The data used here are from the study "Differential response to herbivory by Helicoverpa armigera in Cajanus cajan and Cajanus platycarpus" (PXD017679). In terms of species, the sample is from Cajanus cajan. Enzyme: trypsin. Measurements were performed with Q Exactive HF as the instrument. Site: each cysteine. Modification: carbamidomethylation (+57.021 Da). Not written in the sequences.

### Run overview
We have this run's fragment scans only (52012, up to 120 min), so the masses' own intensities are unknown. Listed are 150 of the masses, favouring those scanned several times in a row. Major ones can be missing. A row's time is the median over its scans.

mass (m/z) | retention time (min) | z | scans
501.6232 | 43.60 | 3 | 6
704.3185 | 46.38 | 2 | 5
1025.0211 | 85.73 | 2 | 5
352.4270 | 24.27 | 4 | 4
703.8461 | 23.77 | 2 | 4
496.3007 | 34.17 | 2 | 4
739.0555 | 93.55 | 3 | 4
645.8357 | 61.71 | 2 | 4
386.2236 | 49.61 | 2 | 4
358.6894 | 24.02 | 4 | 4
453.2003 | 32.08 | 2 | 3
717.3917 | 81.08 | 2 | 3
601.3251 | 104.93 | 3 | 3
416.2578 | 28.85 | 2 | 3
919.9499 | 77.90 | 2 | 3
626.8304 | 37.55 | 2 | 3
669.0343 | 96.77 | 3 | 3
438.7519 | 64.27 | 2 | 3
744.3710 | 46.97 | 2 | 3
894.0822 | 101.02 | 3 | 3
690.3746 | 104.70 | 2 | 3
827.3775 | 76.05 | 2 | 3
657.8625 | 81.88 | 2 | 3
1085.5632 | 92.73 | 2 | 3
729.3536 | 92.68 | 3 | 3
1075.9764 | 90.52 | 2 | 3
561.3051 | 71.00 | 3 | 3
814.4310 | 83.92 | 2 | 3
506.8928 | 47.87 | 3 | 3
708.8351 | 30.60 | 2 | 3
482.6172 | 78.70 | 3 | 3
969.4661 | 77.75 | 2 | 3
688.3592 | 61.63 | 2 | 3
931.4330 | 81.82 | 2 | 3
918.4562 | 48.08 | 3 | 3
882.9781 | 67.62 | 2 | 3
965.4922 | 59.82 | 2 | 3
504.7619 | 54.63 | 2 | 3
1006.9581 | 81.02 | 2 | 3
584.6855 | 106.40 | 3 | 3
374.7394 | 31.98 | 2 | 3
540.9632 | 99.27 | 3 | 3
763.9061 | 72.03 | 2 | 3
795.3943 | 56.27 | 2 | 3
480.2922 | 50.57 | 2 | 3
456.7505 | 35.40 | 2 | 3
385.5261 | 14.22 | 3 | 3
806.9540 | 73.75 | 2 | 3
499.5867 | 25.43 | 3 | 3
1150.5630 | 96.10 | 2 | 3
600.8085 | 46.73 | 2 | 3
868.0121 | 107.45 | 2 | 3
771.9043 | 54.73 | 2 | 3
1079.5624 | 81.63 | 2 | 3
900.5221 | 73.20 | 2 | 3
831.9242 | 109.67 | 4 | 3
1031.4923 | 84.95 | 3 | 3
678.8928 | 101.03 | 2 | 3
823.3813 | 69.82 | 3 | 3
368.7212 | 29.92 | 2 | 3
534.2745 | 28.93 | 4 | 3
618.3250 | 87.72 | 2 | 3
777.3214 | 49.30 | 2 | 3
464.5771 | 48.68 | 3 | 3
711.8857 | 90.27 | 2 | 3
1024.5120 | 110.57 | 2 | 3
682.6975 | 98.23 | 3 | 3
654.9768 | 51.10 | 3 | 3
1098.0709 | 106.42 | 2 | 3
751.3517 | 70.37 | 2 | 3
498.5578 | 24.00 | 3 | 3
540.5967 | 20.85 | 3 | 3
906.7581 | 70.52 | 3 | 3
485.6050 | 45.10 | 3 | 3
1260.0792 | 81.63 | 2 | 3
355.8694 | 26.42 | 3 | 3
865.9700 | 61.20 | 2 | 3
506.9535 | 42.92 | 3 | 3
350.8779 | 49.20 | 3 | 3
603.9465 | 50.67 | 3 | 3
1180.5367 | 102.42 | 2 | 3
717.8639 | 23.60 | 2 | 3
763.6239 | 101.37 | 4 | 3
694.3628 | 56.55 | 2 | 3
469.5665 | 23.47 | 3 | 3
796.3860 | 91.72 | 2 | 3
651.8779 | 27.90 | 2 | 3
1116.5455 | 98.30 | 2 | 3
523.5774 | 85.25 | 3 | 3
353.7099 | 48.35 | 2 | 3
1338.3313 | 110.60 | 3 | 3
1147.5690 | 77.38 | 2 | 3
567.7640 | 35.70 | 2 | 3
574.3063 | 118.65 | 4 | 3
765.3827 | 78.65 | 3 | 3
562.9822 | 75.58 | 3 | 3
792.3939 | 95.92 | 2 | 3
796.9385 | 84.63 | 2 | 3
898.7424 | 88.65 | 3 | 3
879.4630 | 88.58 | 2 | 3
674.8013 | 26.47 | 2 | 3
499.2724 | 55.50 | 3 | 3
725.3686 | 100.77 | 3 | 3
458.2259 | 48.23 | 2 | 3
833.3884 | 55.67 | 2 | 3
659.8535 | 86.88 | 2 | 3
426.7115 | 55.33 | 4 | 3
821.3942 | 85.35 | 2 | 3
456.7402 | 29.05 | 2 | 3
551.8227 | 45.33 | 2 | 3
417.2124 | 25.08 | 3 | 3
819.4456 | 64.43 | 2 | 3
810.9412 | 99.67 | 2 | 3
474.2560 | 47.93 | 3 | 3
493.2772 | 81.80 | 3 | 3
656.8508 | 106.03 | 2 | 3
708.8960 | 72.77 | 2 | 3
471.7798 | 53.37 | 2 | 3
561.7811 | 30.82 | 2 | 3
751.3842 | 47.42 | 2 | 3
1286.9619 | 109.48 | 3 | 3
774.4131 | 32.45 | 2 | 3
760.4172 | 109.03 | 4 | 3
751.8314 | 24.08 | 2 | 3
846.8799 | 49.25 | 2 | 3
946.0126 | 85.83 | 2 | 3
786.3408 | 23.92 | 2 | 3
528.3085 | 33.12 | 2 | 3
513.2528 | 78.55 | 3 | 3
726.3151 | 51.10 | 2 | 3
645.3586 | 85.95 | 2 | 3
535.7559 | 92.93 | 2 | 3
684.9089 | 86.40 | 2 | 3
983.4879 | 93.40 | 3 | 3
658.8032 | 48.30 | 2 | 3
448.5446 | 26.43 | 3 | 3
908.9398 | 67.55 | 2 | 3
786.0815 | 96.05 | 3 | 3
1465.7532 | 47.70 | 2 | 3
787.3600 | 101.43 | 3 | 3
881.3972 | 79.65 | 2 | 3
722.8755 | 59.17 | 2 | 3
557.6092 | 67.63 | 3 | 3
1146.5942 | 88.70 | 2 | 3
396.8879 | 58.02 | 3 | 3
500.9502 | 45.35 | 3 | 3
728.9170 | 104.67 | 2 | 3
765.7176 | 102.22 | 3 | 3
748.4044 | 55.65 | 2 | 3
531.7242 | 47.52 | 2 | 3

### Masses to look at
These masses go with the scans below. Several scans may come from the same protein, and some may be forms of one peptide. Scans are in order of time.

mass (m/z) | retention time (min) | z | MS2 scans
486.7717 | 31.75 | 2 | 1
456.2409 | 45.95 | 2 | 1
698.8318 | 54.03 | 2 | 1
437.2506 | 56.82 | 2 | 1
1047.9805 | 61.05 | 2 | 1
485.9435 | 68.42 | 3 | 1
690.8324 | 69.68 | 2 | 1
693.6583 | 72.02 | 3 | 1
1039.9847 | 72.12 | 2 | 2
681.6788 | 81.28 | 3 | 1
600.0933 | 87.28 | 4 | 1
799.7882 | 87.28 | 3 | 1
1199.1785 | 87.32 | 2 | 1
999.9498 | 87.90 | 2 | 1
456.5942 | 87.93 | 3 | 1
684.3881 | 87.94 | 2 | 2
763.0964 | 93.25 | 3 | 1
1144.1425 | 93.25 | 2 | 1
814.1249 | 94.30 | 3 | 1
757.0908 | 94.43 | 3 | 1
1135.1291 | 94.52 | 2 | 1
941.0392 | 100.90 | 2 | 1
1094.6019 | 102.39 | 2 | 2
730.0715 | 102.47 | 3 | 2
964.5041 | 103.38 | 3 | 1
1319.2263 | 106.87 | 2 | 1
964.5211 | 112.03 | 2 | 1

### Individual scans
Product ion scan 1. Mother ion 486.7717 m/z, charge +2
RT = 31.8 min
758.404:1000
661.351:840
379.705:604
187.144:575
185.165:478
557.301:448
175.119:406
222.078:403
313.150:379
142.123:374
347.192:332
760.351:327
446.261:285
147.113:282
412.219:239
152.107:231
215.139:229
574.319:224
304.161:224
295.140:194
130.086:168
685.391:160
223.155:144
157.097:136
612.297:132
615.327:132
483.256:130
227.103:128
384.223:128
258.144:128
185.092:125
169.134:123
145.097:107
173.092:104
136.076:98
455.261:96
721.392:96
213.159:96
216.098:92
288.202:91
Fragment matches: 147.113 y1+, 347.192 y3+, 446.261 y4+, 574.319 y5+, 661.351 y6+, 758.404 y7+, 379.705 y7++, 215.139 b2+, 130.086 y1-NH3+, 258.144 y2-H2O+, 187.144 a2+, 157.097 int(PS-CO), 185.092 int(PS), 216.098 int(SQ), 295.140 int(PSQ-H2O), 313.150 int(PSQ), 412.219 int(PSQV), 483.256 int(PSQVA), 612.297 int(PSQVAE)
Sequences that fit: {"LTPSQVAEK": "99%"}

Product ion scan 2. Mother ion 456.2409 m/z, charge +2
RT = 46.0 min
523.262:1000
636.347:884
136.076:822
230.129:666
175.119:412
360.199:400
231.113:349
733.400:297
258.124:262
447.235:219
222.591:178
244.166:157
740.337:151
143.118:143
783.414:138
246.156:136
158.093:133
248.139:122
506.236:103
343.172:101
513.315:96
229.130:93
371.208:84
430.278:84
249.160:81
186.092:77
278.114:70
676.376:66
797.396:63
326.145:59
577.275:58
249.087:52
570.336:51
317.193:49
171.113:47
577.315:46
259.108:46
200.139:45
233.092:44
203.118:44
Fragment matches: 175.119 y1+, 246.156 y2+, 360.199 y3+, 523.262 y4+, 636.347 y5+, 783.414 y6+, 158.093 y1-NH3+, 229.130 y2-NH3+, 343.172 y3-NH3+, 506.236 y4-NH3+, 258.124 b2-H2O+, 259.108 b2-NH3+, 371.208 b3-H2O+, 248.139 a2+, 447.235 prec-H2O++, 278.114 int(YN), 136.076 imm(Y)
Sequences that fit: {"QFLYNAR": "99%"}

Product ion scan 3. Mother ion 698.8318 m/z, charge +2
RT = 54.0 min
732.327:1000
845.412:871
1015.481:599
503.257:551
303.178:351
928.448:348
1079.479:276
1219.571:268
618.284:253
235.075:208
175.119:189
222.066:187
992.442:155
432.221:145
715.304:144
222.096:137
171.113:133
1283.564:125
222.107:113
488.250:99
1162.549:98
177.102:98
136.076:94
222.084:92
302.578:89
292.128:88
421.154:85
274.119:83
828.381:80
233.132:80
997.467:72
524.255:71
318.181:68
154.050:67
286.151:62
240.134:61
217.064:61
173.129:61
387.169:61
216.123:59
Fragment matches: 175.119 y1+, 303.178 y2+, 432.221 y3+, 503.257 y4+, 618.284 y5+, 732.327 y6+, 845.412 y7+, 992.442 y8+, 1079.479 y9+, 1283.564 y11+, 171.113 b2+, 318.181 b3+, 286.151 y2-NH3+, 715.304 y6-NH3+, 828.381 y7-NH3+, 928.448 y8-CH4SO+, 1015.481 y9-CH4SO+, 1162.549 y10-CH4SO+, 1219.571 y11-CH4SO+, 488.250 b5-CH4SO+, 217.064 int(SM[+15.9949]-H2O), 235.075 int(SM[+15.9949]), 274.119 int(GFS-H2O), 292.128 int(GFS)
Sequences that fit: {"IGFSM[+15.9949]INDAEQR": "99%"}

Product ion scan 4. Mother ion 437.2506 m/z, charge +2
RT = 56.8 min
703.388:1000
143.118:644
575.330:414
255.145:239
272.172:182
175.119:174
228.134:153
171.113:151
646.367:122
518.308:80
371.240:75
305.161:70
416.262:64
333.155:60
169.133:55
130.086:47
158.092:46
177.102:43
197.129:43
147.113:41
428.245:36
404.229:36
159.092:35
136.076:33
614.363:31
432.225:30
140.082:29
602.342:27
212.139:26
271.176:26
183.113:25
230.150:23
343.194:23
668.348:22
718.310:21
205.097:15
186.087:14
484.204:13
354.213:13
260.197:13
Fragment matches: 175.119 y1+, 272.172 y2+, 371.240 y3+, 518.308 y4+, 575.330 y5+, 646.367 y6+, 703.388 y7+, 171.113 b2+, 228.134 b3+, 158.092 y1-NH3+, 255.145 y2-NH3+, 354.213 y3-NH3+, 143.118 a2+, 428.245 prec-H2O++, 169.133 int(VP-CO), 177.102 int(GF-CO), 186.087 int(GAG), 197.129 int(VP), 205.097 int(GF), 333.155 int(GAGF)
Sequences that fit: {"GIGAGFVPR": "99%"}

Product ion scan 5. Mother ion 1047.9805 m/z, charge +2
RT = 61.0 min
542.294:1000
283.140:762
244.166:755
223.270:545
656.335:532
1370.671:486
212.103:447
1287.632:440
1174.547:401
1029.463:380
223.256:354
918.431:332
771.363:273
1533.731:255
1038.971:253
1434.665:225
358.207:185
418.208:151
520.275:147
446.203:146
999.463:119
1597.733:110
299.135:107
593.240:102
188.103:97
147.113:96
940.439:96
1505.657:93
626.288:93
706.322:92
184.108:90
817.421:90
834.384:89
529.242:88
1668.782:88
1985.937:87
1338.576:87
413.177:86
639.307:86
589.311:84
Fragment matches: 147.113 y1+, 244.166 y2+, 358.207 y3+, 542.294 y5+, 656.335 y6+, 771.363 y7+, 918.431 y8+, 1174.547 y10+, 1287.632 y11+, 1434.665 y12+, 1597.733 y13+, 1668.782 y14+, 940.439 y16++, 639.307 y6-NH3+, 1029.463 y9-NH3+, 1370.671 y12-CH4SO+, 1533.731 y13-CH4SO+, 188.103 a2+, 1038.971 prec-H2O++, 184.108 int(PN-CO), 212.103 int(PN), 283.140 int(PNA), 299.135 int(NPS), 413.177 int(NPSN), 446.203 int(PNAY), 593.240 int(PNAYM[+15.9949]), 706.322 int(PNAYM[+15.9949]L)
Sequences that fit: {"NTPNAYM[+15.9949]LQQFDNPSNPK": "99%"}

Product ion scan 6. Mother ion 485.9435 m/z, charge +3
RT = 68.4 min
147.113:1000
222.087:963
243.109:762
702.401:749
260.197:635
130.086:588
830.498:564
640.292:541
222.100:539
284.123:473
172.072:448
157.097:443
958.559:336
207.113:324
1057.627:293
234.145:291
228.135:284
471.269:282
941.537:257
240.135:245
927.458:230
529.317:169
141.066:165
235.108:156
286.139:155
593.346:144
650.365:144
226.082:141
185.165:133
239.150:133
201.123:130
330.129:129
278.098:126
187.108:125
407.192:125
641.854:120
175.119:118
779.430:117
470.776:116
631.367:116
Fragment matches: 147.113 y1+, 260.197 y2+, 631.367 y5+, 702.401 y6+, 830.498 y7+, 958.559 y8+, 1057.627 y9+, 529.317 y9++, 593.346 y11++, 650.365 y12++, 157.097 b2+, 130.086 y1-NH3+, 941.537 y8-NH3+, 470.776 y8-H2O++, 471.269 y8-NH3++, 641.854 y12-NH3++, 172.072 int(NG), 228.135 int(VQ), 243.109 int(NGA), 330.129 int(AEE)
Sequences that fit: {"GVNGAVQKAEEILK": "99%"}

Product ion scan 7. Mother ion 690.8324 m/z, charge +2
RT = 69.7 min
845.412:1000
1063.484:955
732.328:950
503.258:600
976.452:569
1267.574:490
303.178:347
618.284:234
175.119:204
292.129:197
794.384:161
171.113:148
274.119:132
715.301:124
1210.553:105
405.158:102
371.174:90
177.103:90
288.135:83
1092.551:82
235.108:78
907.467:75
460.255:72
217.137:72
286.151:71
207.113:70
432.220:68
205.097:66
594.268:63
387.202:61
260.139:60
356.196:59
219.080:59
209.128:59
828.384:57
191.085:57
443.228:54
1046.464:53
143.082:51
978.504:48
Relative to scan 3, the neutral mass is about 16.00 Da lighter. Shared peaks include scan 3's b2+, y1+, y2+, y3+, y4+, y5+, y6+ and y7+. Shifted by that mass: that scan's y8+ to 976.452, y9+ to 1063.484, y11+ to 1267.574.
Fragment matches: 175.119 y1+, 303.178 y2+, 432.220 y3+, 503.258 y4+, 618.284 y5+, 732.328 y6+, 845.412 y7+, 976.452 y8+, 1063.484 y9+, 1210.553 y10+, 1267.574 y11+, 171.113 b2+, 286.151 y2-NH3+, 715.301 y6-NH3+, 828.384 y7-NH3+, 1046.464 y9-NH3+, 387.202 b4-H2O+, 177.103 int(GF-CO), 191.085 int(SM-CO), 205.097 int(GF), 207.113 int(FS-CO), 219.080 int(SM), 235.108 int(FS), 274.119 int(GFS-H2O), 292.129 int(GFS)
Sequences that fit: {"IGFSMINDAEQR": "99%"}

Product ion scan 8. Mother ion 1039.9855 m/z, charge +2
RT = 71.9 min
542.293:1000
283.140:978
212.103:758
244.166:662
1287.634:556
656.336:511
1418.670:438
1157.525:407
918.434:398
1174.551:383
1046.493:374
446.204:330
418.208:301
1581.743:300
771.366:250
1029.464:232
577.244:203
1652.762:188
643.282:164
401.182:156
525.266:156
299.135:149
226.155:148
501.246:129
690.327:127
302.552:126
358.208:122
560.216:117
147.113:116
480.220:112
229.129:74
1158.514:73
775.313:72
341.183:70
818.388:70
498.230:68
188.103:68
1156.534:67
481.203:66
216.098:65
Compared with scan 5, the neutral mass is about 15.99 Da lighter. Recurring here: that scan's y2+, y3+, y5+, y6+, y7+, y8+, y10+ and y11+. Shifted by that mass: that scan's y12+ to 1418.670, y13+ to 1581.743, y14+ to 1652.762.
Fragment matches: 147.113 y1+, 244.166 y2+, 358.208 y3+, 542.293 y5+, 656.336 y6+, 771.366 y7+, 918.434 y8+, 1046.493 y9+, 1174.551 y10+, 1287.634 y11+, 1418.670 y12+, 1581.743 y13+, 1652.762 y14+, 216.098 b2+, 498.230 b5+, 226.155 y2-H2O+, 341.183 y3-NH3+, 525.266 y5-NH3+, 1029.464 y9-NH3+, 1156.534 y10-H2O+, 1157.525 y10-NH3+, 480.220 b5-H2O+, 481.203 b5-NH3+, 643.282 b6-H2O+, 775.313 b7-NH3+, 188.103 a2+, 212.103 int(PN), 283.140 int(PNA), 299.135 int(NPS), 446.204 int(PNAY), 501.246 int(MLQQ), 577.244 int(PNAYM), 690.327 int(PNAYML)
Sequences that fit: {"NTPNAYMLQQFDNPSNPK": "99%"}

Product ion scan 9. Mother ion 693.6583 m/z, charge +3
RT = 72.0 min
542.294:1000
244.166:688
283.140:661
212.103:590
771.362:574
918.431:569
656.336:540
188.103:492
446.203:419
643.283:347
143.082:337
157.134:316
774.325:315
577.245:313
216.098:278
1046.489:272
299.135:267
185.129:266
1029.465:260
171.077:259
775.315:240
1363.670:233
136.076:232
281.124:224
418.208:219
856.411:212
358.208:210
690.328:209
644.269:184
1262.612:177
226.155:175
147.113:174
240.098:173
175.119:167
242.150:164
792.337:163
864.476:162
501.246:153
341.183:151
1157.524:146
Same neutral mass as scan 8, at another charge and at about the same time. Shared peaks include that scan's y1+, y2+, y3+, y5+, y6+, y7+, y8+ and y9+.
Fragment matches: 147.113 y1+, 244.166 y2+, 358.208 y3+, 542.294 y5+, 656.336 y6+, 771.362 y7+, 918.431 y8+, 1046.489 y9+, 216.098 b2+, 792.337 b7+, 226.155 y2-H2O+, 341.183 y3-NH3+, 1029.465 y9-NH3+, 1157.524 y10-NH3+, 643.283 b6-H2O+, 644.269 b6-NH3+, 774.325 b7-H2O+, 775.315 b7-NH3+, 188.103 a2+, 212.103 int(PN), 242.150 int(LQ), 281.124 int(NPS-H2O), 283.140 int(PNA), 299.135 int(NPS), 446.203 int(PNAY), 501.246 int(MLQQ), 577.245 int(PNAYM), 690.328 int(PNAYML), 136.076 imm(Y)
Sequences that fit: {"NTPNAYMLQQFDNPSNPK": "99%"}

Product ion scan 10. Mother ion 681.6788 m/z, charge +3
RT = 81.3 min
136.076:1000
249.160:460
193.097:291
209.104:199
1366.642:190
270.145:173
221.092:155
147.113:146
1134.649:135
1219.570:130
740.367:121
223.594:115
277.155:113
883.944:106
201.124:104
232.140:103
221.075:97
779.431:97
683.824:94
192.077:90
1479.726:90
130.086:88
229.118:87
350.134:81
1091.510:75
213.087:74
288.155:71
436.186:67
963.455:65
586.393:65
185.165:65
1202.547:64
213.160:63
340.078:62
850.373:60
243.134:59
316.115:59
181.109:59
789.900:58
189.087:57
Fragment matches: 147.113 y1+, 436.186 y3+, 850.373 y6+, 963.455 y7+, 1091.510 y8+, 1219.570 y9+, 1366.642 y10+, 683.824 y10++, 1479.726 y11+, 740.367 y11++, 789.900 y12++, 883.944 y14++, 277.155 b2+, 130.086 y1-NH3+, 1202.547 y9-NH3+, 249.160 a2+, 185.165 int(VL-CO), 189.087 int(ST), 201.124 int(LS), 213.160 int(VL), 270.145 int(STV-H2O), 288.155 int(STV), 136.076 imm(Y)
Sequences that fit: {"YLSTVLFQQIREECEK": "99%"}

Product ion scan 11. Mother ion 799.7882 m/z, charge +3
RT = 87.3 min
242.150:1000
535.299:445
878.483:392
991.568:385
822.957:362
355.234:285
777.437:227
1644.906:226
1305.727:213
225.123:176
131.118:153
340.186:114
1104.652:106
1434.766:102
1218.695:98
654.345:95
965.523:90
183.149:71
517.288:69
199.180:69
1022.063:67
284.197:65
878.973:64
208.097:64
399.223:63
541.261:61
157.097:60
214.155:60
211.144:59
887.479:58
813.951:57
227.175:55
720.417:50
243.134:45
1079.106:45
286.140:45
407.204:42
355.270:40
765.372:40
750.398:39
Fragment matches: 535.299 y5+, 720.417 y7+, 777.437 y8+, 878.483 y9+, 991.568 y10+, 1104.652 y11+, 1218.695 y12+, 1305.727 y13+, 1434.766 y14+, 1644.906 y16+, 822.957 y16++, 887.479 y17++, 965.523 y19++, 1022.063 y20++, 242.150 b2+, 355.234 b3+, 813.951 y16-H2O++, 878.973 y17-NH3++, 225.123 b2-NH3+, 214.155 a2+, 157.097 int(GV), 183.149 int(PL-CO), 199.180 int(II-CO), 211.144 int(PL), 227.175 int(II), 243.134 int(LE), 284.197 int(IIG), 286.140 int(GVE), 340.186 int(EPL), 399.223 int(IGVE), 541.261 int(PLESN), 654.345 int(PLESNI)
Sequences that fit: {"IQIIGVEPLESNILTGGKPGPHK": "99%"}

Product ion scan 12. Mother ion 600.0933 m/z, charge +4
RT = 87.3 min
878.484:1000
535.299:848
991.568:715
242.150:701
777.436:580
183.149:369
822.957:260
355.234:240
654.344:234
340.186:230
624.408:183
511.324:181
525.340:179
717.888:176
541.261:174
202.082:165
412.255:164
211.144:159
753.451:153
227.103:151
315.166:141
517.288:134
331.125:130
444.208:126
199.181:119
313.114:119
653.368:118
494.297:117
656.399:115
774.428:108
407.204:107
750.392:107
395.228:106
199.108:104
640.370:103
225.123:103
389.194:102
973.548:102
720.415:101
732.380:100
The same neutral mass as scan 11, at another charge and at about the same time. The peaks in common include that scan's b2+, b3+, y5+, y7+, y8+, y9+, y10+ and y16++.
Fragment matches: 535.299 y5+, 720.415 y7+, 777.436 y8+, 878.484 y9+, 991.568 y10+, 653.368 y13++, 717.888 y14++, 774.428 y15++, 822.957 y16++, 242.150 b2+, 355.234 b3+, 525.340 b5+, 624.408 b6+, 753.451 b7+, 225.123 b2-NH3+, 183.149 int(PL-CO), 199.108 int(EP-CO), 202.082 int(SN), 211.144 int(PL), 227.103 int(EP), 313.114 int(ESN-H2O), 315.166 int(SNI), 331.125 int(ESN), 340.186 int(EPL), 389.194 int(PGPH), 412.255 int(QIIG), 444.208 int(LESN), 541.261 int(PLESN), 654.344 int(PLESNI)
Sequences that fit: {"IQIIGVEPLESNILTGGKPGPHK": "99%"}

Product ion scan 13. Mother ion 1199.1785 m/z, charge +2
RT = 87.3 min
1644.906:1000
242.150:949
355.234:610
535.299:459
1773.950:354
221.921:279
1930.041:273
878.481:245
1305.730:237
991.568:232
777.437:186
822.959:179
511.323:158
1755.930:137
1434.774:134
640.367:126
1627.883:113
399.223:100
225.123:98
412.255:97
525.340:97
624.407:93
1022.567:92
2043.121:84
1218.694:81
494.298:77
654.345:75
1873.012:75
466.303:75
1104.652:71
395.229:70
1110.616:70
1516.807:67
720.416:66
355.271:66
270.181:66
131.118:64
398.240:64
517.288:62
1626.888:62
The same neutral mass as scan 11, at another charge and at about the same time. Recurring here: that scan's y9+, y10+, y11+, y12+, y13+, y14+, y16+ and y16++.
Fragment matches: 535.299 y5+, 720.416 y7+, 777.437 y8+, 878.481 y9+, 991.568 y10+, 1104.652 y11+, 1218.694 y12+, 1305.730 y13+, 1434.774 y14+, 1644.906 y16+, 822.959 y16++, 1773.950 y17+, 1873.012 y18+, 1930.041 y19+, 2043.121 y20+, 242.150 b2+, 355.234 b3+, 525.340 b5+, 624.407 b6+, 1626.888 y16-H2O+, 1627.883 y16-NH3+, 1755.930 y17-H2O+, 225.123 b2-NH3+, 270.181 int(IGV), 399.223 int(IGVE), 412.255 int(QIIG), 654.345 int(PLESNI)
Sequences that fit: {"IQIIGVEPLESNILTGGKPGPHK": "99%"}

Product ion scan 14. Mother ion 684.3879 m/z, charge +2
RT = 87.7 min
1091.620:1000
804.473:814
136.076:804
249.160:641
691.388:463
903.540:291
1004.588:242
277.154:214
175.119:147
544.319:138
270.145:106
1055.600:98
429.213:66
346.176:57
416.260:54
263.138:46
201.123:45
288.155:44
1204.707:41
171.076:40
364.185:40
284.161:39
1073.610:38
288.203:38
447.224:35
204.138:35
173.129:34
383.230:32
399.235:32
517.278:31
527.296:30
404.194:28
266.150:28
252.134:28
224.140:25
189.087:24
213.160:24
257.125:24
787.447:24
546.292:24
Against scan 10, this peptide measures about 675.25 Da lighter. Recurring here: that scan's b2+. Moved by the same mass: scan 10's y6+ to 175.119 (y1+ here), y7+ to 288.203 (y2+ here), y8+ to 416.260 (y3+ here), y9+ to 544.319 (y4+ here), y10+ to 691.388 (y5+ here).
Fragment matches: 175.119 y1+, 288.203 y2+, 416.260 y3+, 544.319 y4+, 691.388 y5+, 804.473 y6+, 903.540 y7+, 1004.588 y8+, 1091.620 y9+, 1204.707 y10+, 277.154 b2+, 364.185 b3+, 399.235 y3-NH3+, 527.296 y4-NH3+, 787.447 y6-NH3+, 1073.610 y9-H2O+, 346.176 b3-H2O+, 447.224 b4-H2O+, 546.292 b5-H2O+, 249.160 a2+, 171.076 int(ST-H2O), 173.129 int(LS-CO), 189.087 int(ST), 201.123 int(LS), 213.160 int(VL), 257.125 int(QQ), 270.145 int(STV-H2O), 288.155 int(STV), 404.194 int(FQQ), 517.278 int(LFQQ), 136.076 imm(Y)
Sequences that fit: {"YLSTVLFQQIR": "99%"}

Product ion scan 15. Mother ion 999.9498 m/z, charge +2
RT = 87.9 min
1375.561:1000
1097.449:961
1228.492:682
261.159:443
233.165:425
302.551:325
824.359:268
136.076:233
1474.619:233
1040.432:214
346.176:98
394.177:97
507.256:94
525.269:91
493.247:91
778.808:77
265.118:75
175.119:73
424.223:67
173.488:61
Fragment matches: 175.119 y1+, 824.359 y7+, 1040.432 y9+, 1097.449 y10+, 1228.492 y11+, 1375.561 y12+, 1474.619 y13+, 261.159 b2+, 424.223 b3+, 525.269 b4+, 507.256 b4-H2O+, 233.165 a2+, 265.118 int(YT), 136.076 imm(Y)
Sequences that fit: {"IFYTVFMGSENSSEMTR": "99%"}

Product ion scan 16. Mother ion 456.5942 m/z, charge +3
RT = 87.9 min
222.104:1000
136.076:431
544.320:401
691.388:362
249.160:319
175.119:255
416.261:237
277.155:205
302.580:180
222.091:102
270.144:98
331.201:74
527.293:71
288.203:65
Same neutral mass as scan 14, at another charge and at about the same time. The peaks in common include scan 14's b2+, y1+, y2+, y3+, y4+ and y5+.
Fragment matches: 175.119 y1+, 288.203 y2+, 416.261 y3+, 544.320 y4+, 691.388 y5+, 277.155 b2+, 527.293 y4-NH3+, 249.160 a2+, 136.076 imm(Y)
Sequences that fit: {"YLSTVLFQQIR": "99%"}

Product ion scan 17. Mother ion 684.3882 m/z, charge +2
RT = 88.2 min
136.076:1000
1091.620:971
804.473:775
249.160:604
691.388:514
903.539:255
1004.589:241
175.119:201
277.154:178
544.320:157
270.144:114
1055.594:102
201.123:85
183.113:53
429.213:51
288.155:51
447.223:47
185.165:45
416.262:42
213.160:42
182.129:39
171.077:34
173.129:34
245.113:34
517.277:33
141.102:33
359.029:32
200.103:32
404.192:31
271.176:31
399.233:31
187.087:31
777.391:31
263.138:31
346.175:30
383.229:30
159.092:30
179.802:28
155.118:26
The same precursor as scan 14. The peaks in common include scan 14's y1+, y3+, y4+, y5+, y6+, y7+, y8+ and y9+.
Fragment matches: 175.119 y1+, 416.262 y3+, 544.320 y4+, 691.388 y5+, 804.473 y6+, 903.539 y7+, 1004.589 y8+, 1091.620 y9+, 277.154 b2+, 271.176 y2-NH3+, 399.233 y3-NH3+, 346.175 b3-H2O+, 447.223 b4-H2O+, 249.160 a2+, 173.129 int(LS-CO), 183.113 int(LS-H2O), 185.165 int(VL-CO), 201.123 int(LS), 213.160 int(VL), 270.144 int(STV-H2O), 288.155 int(STV), 404.192 int(FQQ), 517.277 int(LFQQ), 136.076 imm(Y)
Sequences that fit: {"YLSTVLFQQIR": "99%"}

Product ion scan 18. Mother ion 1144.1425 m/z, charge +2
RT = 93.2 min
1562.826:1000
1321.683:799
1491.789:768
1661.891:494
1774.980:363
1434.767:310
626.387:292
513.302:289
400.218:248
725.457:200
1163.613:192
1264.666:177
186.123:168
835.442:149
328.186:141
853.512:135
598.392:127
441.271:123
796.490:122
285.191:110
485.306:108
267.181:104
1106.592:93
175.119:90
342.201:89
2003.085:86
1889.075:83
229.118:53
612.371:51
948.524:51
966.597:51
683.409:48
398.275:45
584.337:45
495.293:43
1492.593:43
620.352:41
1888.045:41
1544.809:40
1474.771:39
Fragment matches: 175.119 y1+, 620.352 y5+, 835.442 y8+, 948.524 y9+, 1106.592 y11+, 1163.613 y12+, 1264.666 y13+, 1321.683 y14+, 1434.767 y15+, 1491.789 y16+, 1562.826 y17+, 1661.891 y18+, 1774.980 y19+, 1888.045 y20+, 2003.085 y21+, 186.123 b2+, 285.191 b3+, 400.218 b4+, 513.302 b5+, 626.387 b6+, 725.457 b7+, 796.490 b8+, 853.512 b9+, 966.597 b10+, 1474.771 y16-NH3+, 1544.809 y17-H2O+, 267.181 b3-H2O+, 495.293 b5-H2O+, 485.306 a5+, 598.392 a6+, 229.118 int(DI), 328.186 int(VDI), 342.201 int(DIL), 441.271 int(VDIL)
Sequences that fit: {"GKVDILVAGIGTGGTISGAGQFLR": "99%"}

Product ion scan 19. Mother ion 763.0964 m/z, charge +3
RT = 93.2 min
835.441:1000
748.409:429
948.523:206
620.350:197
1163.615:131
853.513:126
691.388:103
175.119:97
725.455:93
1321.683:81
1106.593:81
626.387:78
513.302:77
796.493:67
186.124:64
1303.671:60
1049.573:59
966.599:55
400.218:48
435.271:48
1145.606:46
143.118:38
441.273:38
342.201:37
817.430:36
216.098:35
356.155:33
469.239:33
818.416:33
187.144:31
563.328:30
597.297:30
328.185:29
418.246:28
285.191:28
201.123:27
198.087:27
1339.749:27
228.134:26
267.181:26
Same neutral mass as scan 18, at another charge and at about the same time. The peaks in common include that scan's b10+, y1+, y5+, y8+, y9+, y11+, y12+ and y14+.
Fragment matches: 175.119 y1+, 435.271 y3+, 563.328 y4+, 620.350 y5+, 691.388 y6+, 748.409 y7+, 835.441 y8+, 948.523 y9+, 1049.573 y10+, 1106.593 y11+, 1163.615 y12+, 1321.683 y14+, 186.124 b2+, 285.191 b3+, 400.218 b4+, 513.302 b5+, 626.387 b6+, 725.455 b7+, 796.493 b8+, 853.513 b9+, 966.599 b10+, 1339.749 b15+, 418.246 y3-NH3+, 817.430 y8-H2O+, 818.416 y8-NH3+, 1145.606 y12-H2O+, 1303.671 y14-H2O+, 267.181 b3-H2O+, 198.087 int(GTG-H2O), 201.123 int(IS), 216.098 int(GTG), 228.134 int(VAG), 328.185 int(VDI), 342.201 int(DIL), 441.273 int(VDIL)
Sequences that fit: {"GKVDILVAGIGTGGTISGAGQFLR": "99%"}

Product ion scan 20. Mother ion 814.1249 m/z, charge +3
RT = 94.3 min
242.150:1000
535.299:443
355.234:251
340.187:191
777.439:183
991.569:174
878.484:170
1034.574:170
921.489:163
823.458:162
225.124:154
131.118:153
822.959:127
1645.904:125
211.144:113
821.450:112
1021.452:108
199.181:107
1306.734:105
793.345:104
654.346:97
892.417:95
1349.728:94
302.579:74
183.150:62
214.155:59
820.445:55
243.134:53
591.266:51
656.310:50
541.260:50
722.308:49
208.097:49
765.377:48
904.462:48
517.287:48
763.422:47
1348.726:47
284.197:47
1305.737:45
Fragment matches: 535.299 y5+, 763.422 y7+, 820.445 y8+, 921.489 y9+, 1034.574 y10+, 1348.726 y13+, 242.150 b2+, 355.234 b3+, 904.462 y9-NH3+, 225.124 b2-NH3+, 214.155 a2+, 183.150 int(PL-CO), 211.144 int(PL), 243.134 int(LE), 284.197 int(IIG), 340.187 int(EPL), 541.260 int(PLESN), 654.346 int(PLESNI)
Sequences that fit: {"IQIIGVEPLESNILTGGK[+43.0058]PGPHK": "35%"}

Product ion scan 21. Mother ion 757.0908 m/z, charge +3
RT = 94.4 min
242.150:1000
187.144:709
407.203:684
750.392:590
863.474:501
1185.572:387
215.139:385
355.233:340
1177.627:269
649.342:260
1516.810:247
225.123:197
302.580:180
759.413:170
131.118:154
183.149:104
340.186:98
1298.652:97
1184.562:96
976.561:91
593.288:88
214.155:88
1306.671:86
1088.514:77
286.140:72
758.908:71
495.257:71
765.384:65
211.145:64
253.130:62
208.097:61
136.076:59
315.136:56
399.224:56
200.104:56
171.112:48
Relative to scan 13, this peptide measures about 128.09 Da lighter. The peaks in common include that scan's b2+ and b3+. Shifted by that mass: scan 13's y5+ to 407.203 (y4+ here), y8+ to 649.342 (y7+ here), y9+ to 750.392 (y8+ here), y10+ to 863.474 (y9+ here), y11+ to 976.561 (y10+ here).
Fragment matches: 253.130 y2+, 407.203 y4+, 649.342 y7+, 750.392 y8+, 863.474 y9+, 976.561 y10+, 1177.627 y12+, 1306.671 y13+, 1516.810 y15+, 758.908 y15++, 242.150 b2+, 355.233 b3+, 225.123 b2-NH3+, 214.155 a2+, 171.112 int(IG), 183.149 int(PL-CO), 187.144 int(LT-CO), 211.145 int(PL), 215.139 int(LT), 286.140 int(GVE), 340.186 int(EPL), 399.224 int(IGVE)
Sequences that fit: {"IQIIGVEPLESNILTGGKPGPH": "99%"}

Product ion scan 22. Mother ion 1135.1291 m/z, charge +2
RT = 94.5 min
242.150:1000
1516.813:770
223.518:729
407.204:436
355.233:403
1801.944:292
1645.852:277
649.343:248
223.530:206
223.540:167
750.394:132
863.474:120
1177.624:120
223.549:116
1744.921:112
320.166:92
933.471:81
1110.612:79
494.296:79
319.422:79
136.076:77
The same neutral mass as scan 21, in a different charge state and at about the same time. Recurring here: scan 21's b2+, b3+, y4+, y7+, y8+, y9+, y12+ and y15+.
Fragment matches: 407.204 y4+, 649.343 y7+, 750.394 y8+, 863.474 y9+, 1177.624 y12+, 1516.813 y15+, 1645.852 y16+, 1744.921 y17+, 1801.944 y18+, 242.150 b2+, 355.233 b3+
Sequences that fit: {"IQIIGVEPLESNILTGGKPGPH": "99%"}

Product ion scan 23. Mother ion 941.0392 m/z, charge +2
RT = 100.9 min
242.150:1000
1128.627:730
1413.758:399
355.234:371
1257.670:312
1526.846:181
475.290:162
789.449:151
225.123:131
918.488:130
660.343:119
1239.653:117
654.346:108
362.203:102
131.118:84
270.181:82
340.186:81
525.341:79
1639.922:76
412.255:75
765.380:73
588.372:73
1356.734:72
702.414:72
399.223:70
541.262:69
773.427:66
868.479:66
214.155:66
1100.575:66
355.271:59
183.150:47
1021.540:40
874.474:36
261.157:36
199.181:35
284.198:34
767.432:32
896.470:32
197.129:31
Relative to scan 22, the neutral mass is about 388.18 Da lighter. The peaks in common include that scan's b2+ and b3+. Shifted by that mass: that scan's y7+ to 261.157 (y3+ here), y9+ to 475.290 (y5+ here), y12+ to 789.449 (y8+ here), y15+ to 1128.627 (y11+ here), y16+ to 1257.670 (y12+ here).
Fragment matches: 261.157 y3+, 362.203 y4+, 475.290 y5+, 588.372 y6+, 702.414 y7+, 789.449 y8+, 918.488 y9+, 1128.627 y11+, 1257.670 y12+, 1356.734 y13+, 1413.758 y14+, 1526.846 y15+, 1639.922 y16+, 242.150 b2+, 355.234 b3+, 525.341 b5+, 1239.653 y12-H2O+, 225.123 b2-NH3+, 214.155 a2+, 270.181 int(IGV), 284.198 int(IIG), 340.186 int(EPL), 399.223 int(IGVE), 412.255 int(QIIG), 541.262 int(PLESN), 654.346 int(PLESNI)
Sequences that fit: {"IQIIGVEPLESNILTGGK": "99%"}

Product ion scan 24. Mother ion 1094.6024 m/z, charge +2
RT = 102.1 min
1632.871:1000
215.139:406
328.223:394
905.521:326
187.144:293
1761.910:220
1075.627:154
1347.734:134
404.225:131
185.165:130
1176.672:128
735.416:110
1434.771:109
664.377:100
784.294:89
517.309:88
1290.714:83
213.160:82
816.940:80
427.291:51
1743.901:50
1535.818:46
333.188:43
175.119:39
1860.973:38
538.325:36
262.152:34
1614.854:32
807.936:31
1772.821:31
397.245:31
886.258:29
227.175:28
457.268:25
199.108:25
Fragment matches: 175.119 y1+, 262.152 y2+, 333.188 y3+, 404.225 y4+, 517.309 y5+, 664.377 y6+, 735.416 y7+, 905.521 y9+, 1075.627 y11+, 1176.672 y12+, 1290.714 y13+, 1347.734 y14+, 1434.771 y15+, 1535.818 y16+, 1632.871 y17+, 816.940 y17++, 1761.910 y18+, 1860.973 y19+, 215.139 b2+, 328.223 b3+, 427.291 b4+, 1614.854 y17-H2O+, 807.936 y17-H2O++, 1743.901 y18-H2O+, 187.144 a2+, 185.165 int(LV-CO), 199.108 int(PT), 213.160 int(LV), 227.175 int(IL)
Sequences that fit: {"TILVEPTSGNTGIGLAFIAASR": "99%"}

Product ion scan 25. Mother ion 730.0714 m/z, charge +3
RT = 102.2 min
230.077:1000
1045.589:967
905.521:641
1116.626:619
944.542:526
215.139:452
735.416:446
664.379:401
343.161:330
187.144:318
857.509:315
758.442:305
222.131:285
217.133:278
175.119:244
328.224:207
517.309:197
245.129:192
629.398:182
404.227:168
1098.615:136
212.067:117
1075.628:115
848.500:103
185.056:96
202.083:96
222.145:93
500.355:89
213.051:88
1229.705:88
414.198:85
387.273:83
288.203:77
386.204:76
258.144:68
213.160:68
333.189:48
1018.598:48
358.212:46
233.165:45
Same neutral mass as scan 24, at another charge and at about the same time. Recurring here: scan 24's y1+, y3+, y4+, y5+, y6+, y7+, y9+ and y11+.
Fragment matches: 175.119 y1+, 333.189 y3+, 404.227 y4+, 517.309 y5+, 664.379 y6+, 735.416 y7+, 848.500 y8+, 905.521 y9+, 1018.598 y10+, 1075.628 y11+, 215.139 b2+, 328.224 b3+, 187.144 a2+, 343.161 int(PTSG), 386.204 int(NTGI)
Sequences that fit: {"TILVEPTSGNTGIGLAFIAASR": "99%"}

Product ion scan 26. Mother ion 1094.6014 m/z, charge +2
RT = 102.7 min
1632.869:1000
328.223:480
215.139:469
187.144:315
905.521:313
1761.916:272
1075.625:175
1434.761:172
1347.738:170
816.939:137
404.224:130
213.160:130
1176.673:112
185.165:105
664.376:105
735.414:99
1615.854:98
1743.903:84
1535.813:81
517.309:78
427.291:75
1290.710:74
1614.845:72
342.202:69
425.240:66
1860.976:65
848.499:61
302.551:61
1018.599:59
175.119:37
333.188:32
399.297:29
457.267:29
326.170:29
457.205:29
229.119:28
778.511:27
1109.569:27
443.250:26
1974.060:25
The same precursor as scan 24. Recurring here: scan 24's y13+, y14+, y15+, y16+, y17+, y17++, y18+ and y19+.
Fragment matches: 175.119 y1+, 333.188 y3+, 404.224 y4+, 517.309 y5+, 664.376 y6+, 735.414 y7+, 848.499 y8+, 905.521 y9+, 1018.599 y10+, 1075.625 y11+, 1176.673 y12+, 1290.710 y13+, 1347.738 y14+, 1434.761 y15+, 1535.813 y16+, 1632.869 y17+, 816.939 y17++, 1761.916 y18+, 1860.976 y19+, 1974.060 y20+, 215.139 b2+, 328.223 b3+, 427.291 b4+, 1614.845 y17-H2O+, 1615.854 y17-NH3+, 1743.903 y18-H2O+, 187.144 a2+, 399.297 a4+, 185.165 int(LV-CO), 213.160 int(LV), 229.119 int(VE), 326.170 int(VEP), 342.202 int(LVE), 457.205 int(PTSGN)
Sequences that fit: {"TILVEPTSGNTGIGLAFIAASR": "99%"}

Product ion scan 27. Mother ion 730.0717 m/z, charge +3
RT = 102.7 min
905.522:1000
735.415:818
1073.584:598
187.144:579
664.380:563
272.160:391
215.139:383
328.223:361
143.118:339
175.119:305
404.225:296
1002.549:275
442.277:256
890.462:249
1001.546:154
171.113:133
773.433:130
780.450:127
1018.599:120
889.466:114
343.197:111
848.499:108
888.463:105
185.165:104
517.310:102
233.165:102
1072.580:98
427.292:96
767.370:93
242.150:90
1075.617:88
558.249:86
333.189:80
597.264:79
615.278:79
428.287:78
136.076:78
Same precursor as scan 25. The peaks in common include that scan's y4+, y5+, y6+, y7+, y8+, y9+, y10+ and y11+.
Fragment matches: 175.119 y1+, 333.189 y3+, 404.225 y4+, 517.310 y5+, 664.380 y6+, 735.415 y7+, 848.499 y8+, 905.522 y9+, 1018.599 y10+, 1075.617 y11+, 215.139 b2+, 328.223 b3+, 427.292 b4+, 187.144 a2+, 143.118 int(GI-CO), 171.113 int(GI), 242.150 int(GLA), 272.160 int(TGI), 343.197 int(IAAS), 558.249 int(PTSGNT)
Sequences that fit: {"TILVEPTSGNTGIGLAFIAASR": "99%"}

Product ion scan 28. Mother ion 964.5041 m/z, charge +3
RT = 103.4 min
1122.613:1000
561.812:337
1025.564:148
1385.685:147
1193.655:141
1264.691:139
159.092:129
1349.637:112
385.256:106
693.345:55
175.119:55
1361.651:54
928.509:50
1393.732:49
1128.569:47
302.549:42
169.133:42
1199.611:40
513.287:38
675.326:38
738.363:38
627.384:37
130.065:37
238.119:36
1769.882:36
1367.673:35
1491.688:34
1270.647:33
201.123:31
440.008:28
Fragment matches: 175.119 y1+, 385.256 y3+, 627.384 y5+, 928.509 y8+, 1025.564 y9+, 513.287 y9++, 1122.613 y10+, 561.812 y10++, 1193.655 y11+, 1264.691 y12+, 1393.732 y13+, 1199.611 b11+, 1270.647 b12+, 1385.685 b13+, 693.345 b13++, 1769.882 b17+, 1367.673 b13-H2O+, 201.123 int(SL), 159.092 imm(W)
Sequences that fit: {"WAAIHLGYSSLADIEAAPPTAELEPIR": "90%"}

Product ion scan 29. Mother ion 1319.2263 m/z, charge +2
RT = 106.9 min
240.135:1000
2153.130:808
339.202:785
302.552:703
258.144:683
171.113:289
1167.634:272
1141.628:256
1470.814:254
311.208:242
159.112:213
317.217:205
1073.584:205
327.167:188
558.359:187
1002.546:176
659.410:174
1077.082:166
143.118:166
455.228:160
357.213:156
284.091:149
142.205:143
Fragment matches: 317.217 y3+, 558.359 y5+, 659.410 y6+, 1002.546 y9+, 1073.584 y10+, 1470.814 y14+, 2153.130 y20+, 1077.082 y20++, 171.113 b2+, 258.144 b3+, 357.213 b4+, 1167.634 b11+, 240.135 b3-H2O+, 339.202 b4-H2O+, 143.118 a2+, 327.167 int(PQT), 455.228 int(PQTQ)
Sequences that fit: {"AVSVKPQTQVEGLNIAEDVTQLIGK": "90%"}

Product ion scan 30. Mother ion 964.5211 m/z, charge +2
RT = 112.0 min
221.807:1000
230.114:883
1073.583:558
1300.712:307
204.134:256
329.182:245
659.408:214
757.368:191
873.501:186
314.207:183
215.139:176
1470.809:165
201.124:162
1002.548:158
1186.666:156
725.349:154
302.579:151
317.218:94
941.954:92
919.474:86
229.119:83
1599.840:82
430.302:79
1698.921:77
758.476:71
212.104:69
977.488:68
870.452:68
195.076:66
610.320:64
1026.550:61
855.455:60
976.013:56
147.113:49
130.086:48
Relative to scan 29, the neutral mass is about 709.41 Da lighter. Shared peaks include scan 29's y3+, y6+, y9+, y10+ and y14+.
Fragment matches: 147.113 y1+, 204.134 y2+, 317.218 y3+, 430.302 y4+, 659.408 y6+, 758.476 y7+, 873.501 y8+, 1002.548 y9+, 1073.583 y10+, 1186.666 y11+, 1300.712 y12+, 1470.809 y14+, 1698.921 y16+, 230.114 b2+, 329.182 b3+, 855.455 b8+, 130.086 y1-NH3+, 212.104 b2-H2O+, 610.320 b6-H2O+, 725.349 b7-NH3+, 201.124 int(VT), 229.119 int(VE)
Sequences that fit: {"TQVEGLNIAEDVTQLIGK": "99%"}

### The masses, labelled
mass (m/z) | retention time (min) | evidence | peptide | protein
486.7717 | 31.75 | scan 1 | LTPSQVAEK | Glutamine-dependent NAD(+) synthetase (A0A151RIE5)
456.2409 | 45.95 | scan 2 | QFLYNAR | Glutamine-dependent NAD(+) synthetase (A0A151RIE5)
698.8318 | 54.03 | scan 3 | IGFSM[+15.9949]INDAEQR | Cysteine synthase (A0A151RV53)
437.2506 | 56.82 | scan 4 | GIGAGFVPR | Cysteine synthase (A0A151RV53)
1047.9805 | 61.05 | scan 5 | NTPNAYM[+15.9949]LQQFDNPSNPK | Cysteine synthase (A0A151RV53)
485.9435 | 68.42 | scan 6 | GVNGAVQKAEEILK | Cysteine synthase (A0A151RV53)
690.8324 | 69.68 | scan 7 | IGFSMINDAEQR | Cysteine synthase (A0A151RV53)
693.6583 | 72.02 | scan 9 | NTPNAYMLQQFDNPSNPK | Cysteine synthase (A0A151RV53)
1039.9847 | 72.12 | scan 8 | NTPNAYMLQQFDNPSNPK | Cysteine synthase (A0A151RV53)
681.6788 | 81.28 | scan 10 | YLSTVLFQQIREECEK | Cysteine synthase (A0A151RV53)
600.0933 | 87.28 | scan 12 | IQIIGVEPLESNILTGGKPGPHK | Cysteine synthase (A0A151RV53)
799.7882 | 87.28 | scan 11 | IQIIGVEPLESNILTGGKPGPHK | Cysteine synthase (A0A151RV53)
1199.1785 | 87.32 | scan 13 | IQIIGVEPLESNILTGGKPGPHK | Cysteine synthase (A0A151RV53)
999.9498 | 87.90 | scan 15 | IFYTVFMGSENSSEMTR | Glutamine-dependent NAD(+) synthetase (A0A151RIE5)
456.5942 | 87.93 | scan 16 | YLSTVLFQQIR | Cysteine synthase (A0A151RV53)
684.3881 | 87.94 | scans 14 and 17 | YLSTVLFQQIR | Cysteine synthase (A0A151RV53)
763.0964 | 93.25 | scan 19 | GKVDILVAGIGTGGTISGAGQFLR | Cysteine synthase (A0A151RV53)
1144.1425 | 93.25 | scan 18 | GKVDILVAGIGTGGTISGAGQFLR | Cysteine synthase (A0A151RV53)
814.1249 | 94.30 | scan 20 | IQIIGVEPLESNILTGGK[+43.0058]PGPHK (only a guess) | Cysteine synthase (A0A151RV53), if the peptide is right
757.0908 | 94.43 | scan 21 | IQIIGVEPLESNILTGGKPGPH | Cysteine synthase (A0A151RV53)
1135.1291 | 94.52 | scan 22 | IQIIGVEPLESNILTGGKPGPH | Cysteine synthase (A0A151RV53)
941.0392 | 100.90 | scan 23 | IQIIGVEPLESNILTGGK | Cysteine synthase (A0A151RV53)
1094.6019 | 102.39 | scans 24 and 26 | TILVEPTSGNTGIGLAFIAASR | Cysteine synthase (A0A151RV53)
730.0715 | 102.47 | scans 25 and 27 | TILVEPTSGNTGIGLAFIAASR | Cysteine synthase (A0A151RV53)
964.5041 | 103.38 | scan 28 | WAAIHLGYSSLADIEAAPPTAELEPIR | Glutamine-dependent NAD(+) synthetase (A0A151RIE5)
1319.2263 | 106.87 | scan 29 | AVSVKPQTQVEGLNIAEDVTQLIGK | Cysteine synthase (A0A151RV53)
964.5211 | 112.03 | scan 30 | TQVEGLNIAEDVTQLIGK | Cysteine synthase (A0A151RV53)

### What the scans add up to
- Scans 1, 2, 15 and 28: 4 peptides of Glutamine-dependent NAD(+) synthetase (KK1_036274, A0A151RIE5). These scans cover residues 412-428, 553-579, 626-634 and 672-678 of its 731 residues.
- Scans 3, 4, 5, 6, 7, 8, 9, 10, 11, 12, 13, 14, 16, 17, 18, 19, 21, 22, 23, 24, 25, 26, 27, 29 and 30: 13 peptides of Cysteine synthase (KK1_032004, A0A151RV53). These scans cover residues 48-72, 106-117, 125-146, 181-212, 228-251, 257-279, 282-290 and 359-374 of its 379 residues. Scan 20 may belong here too.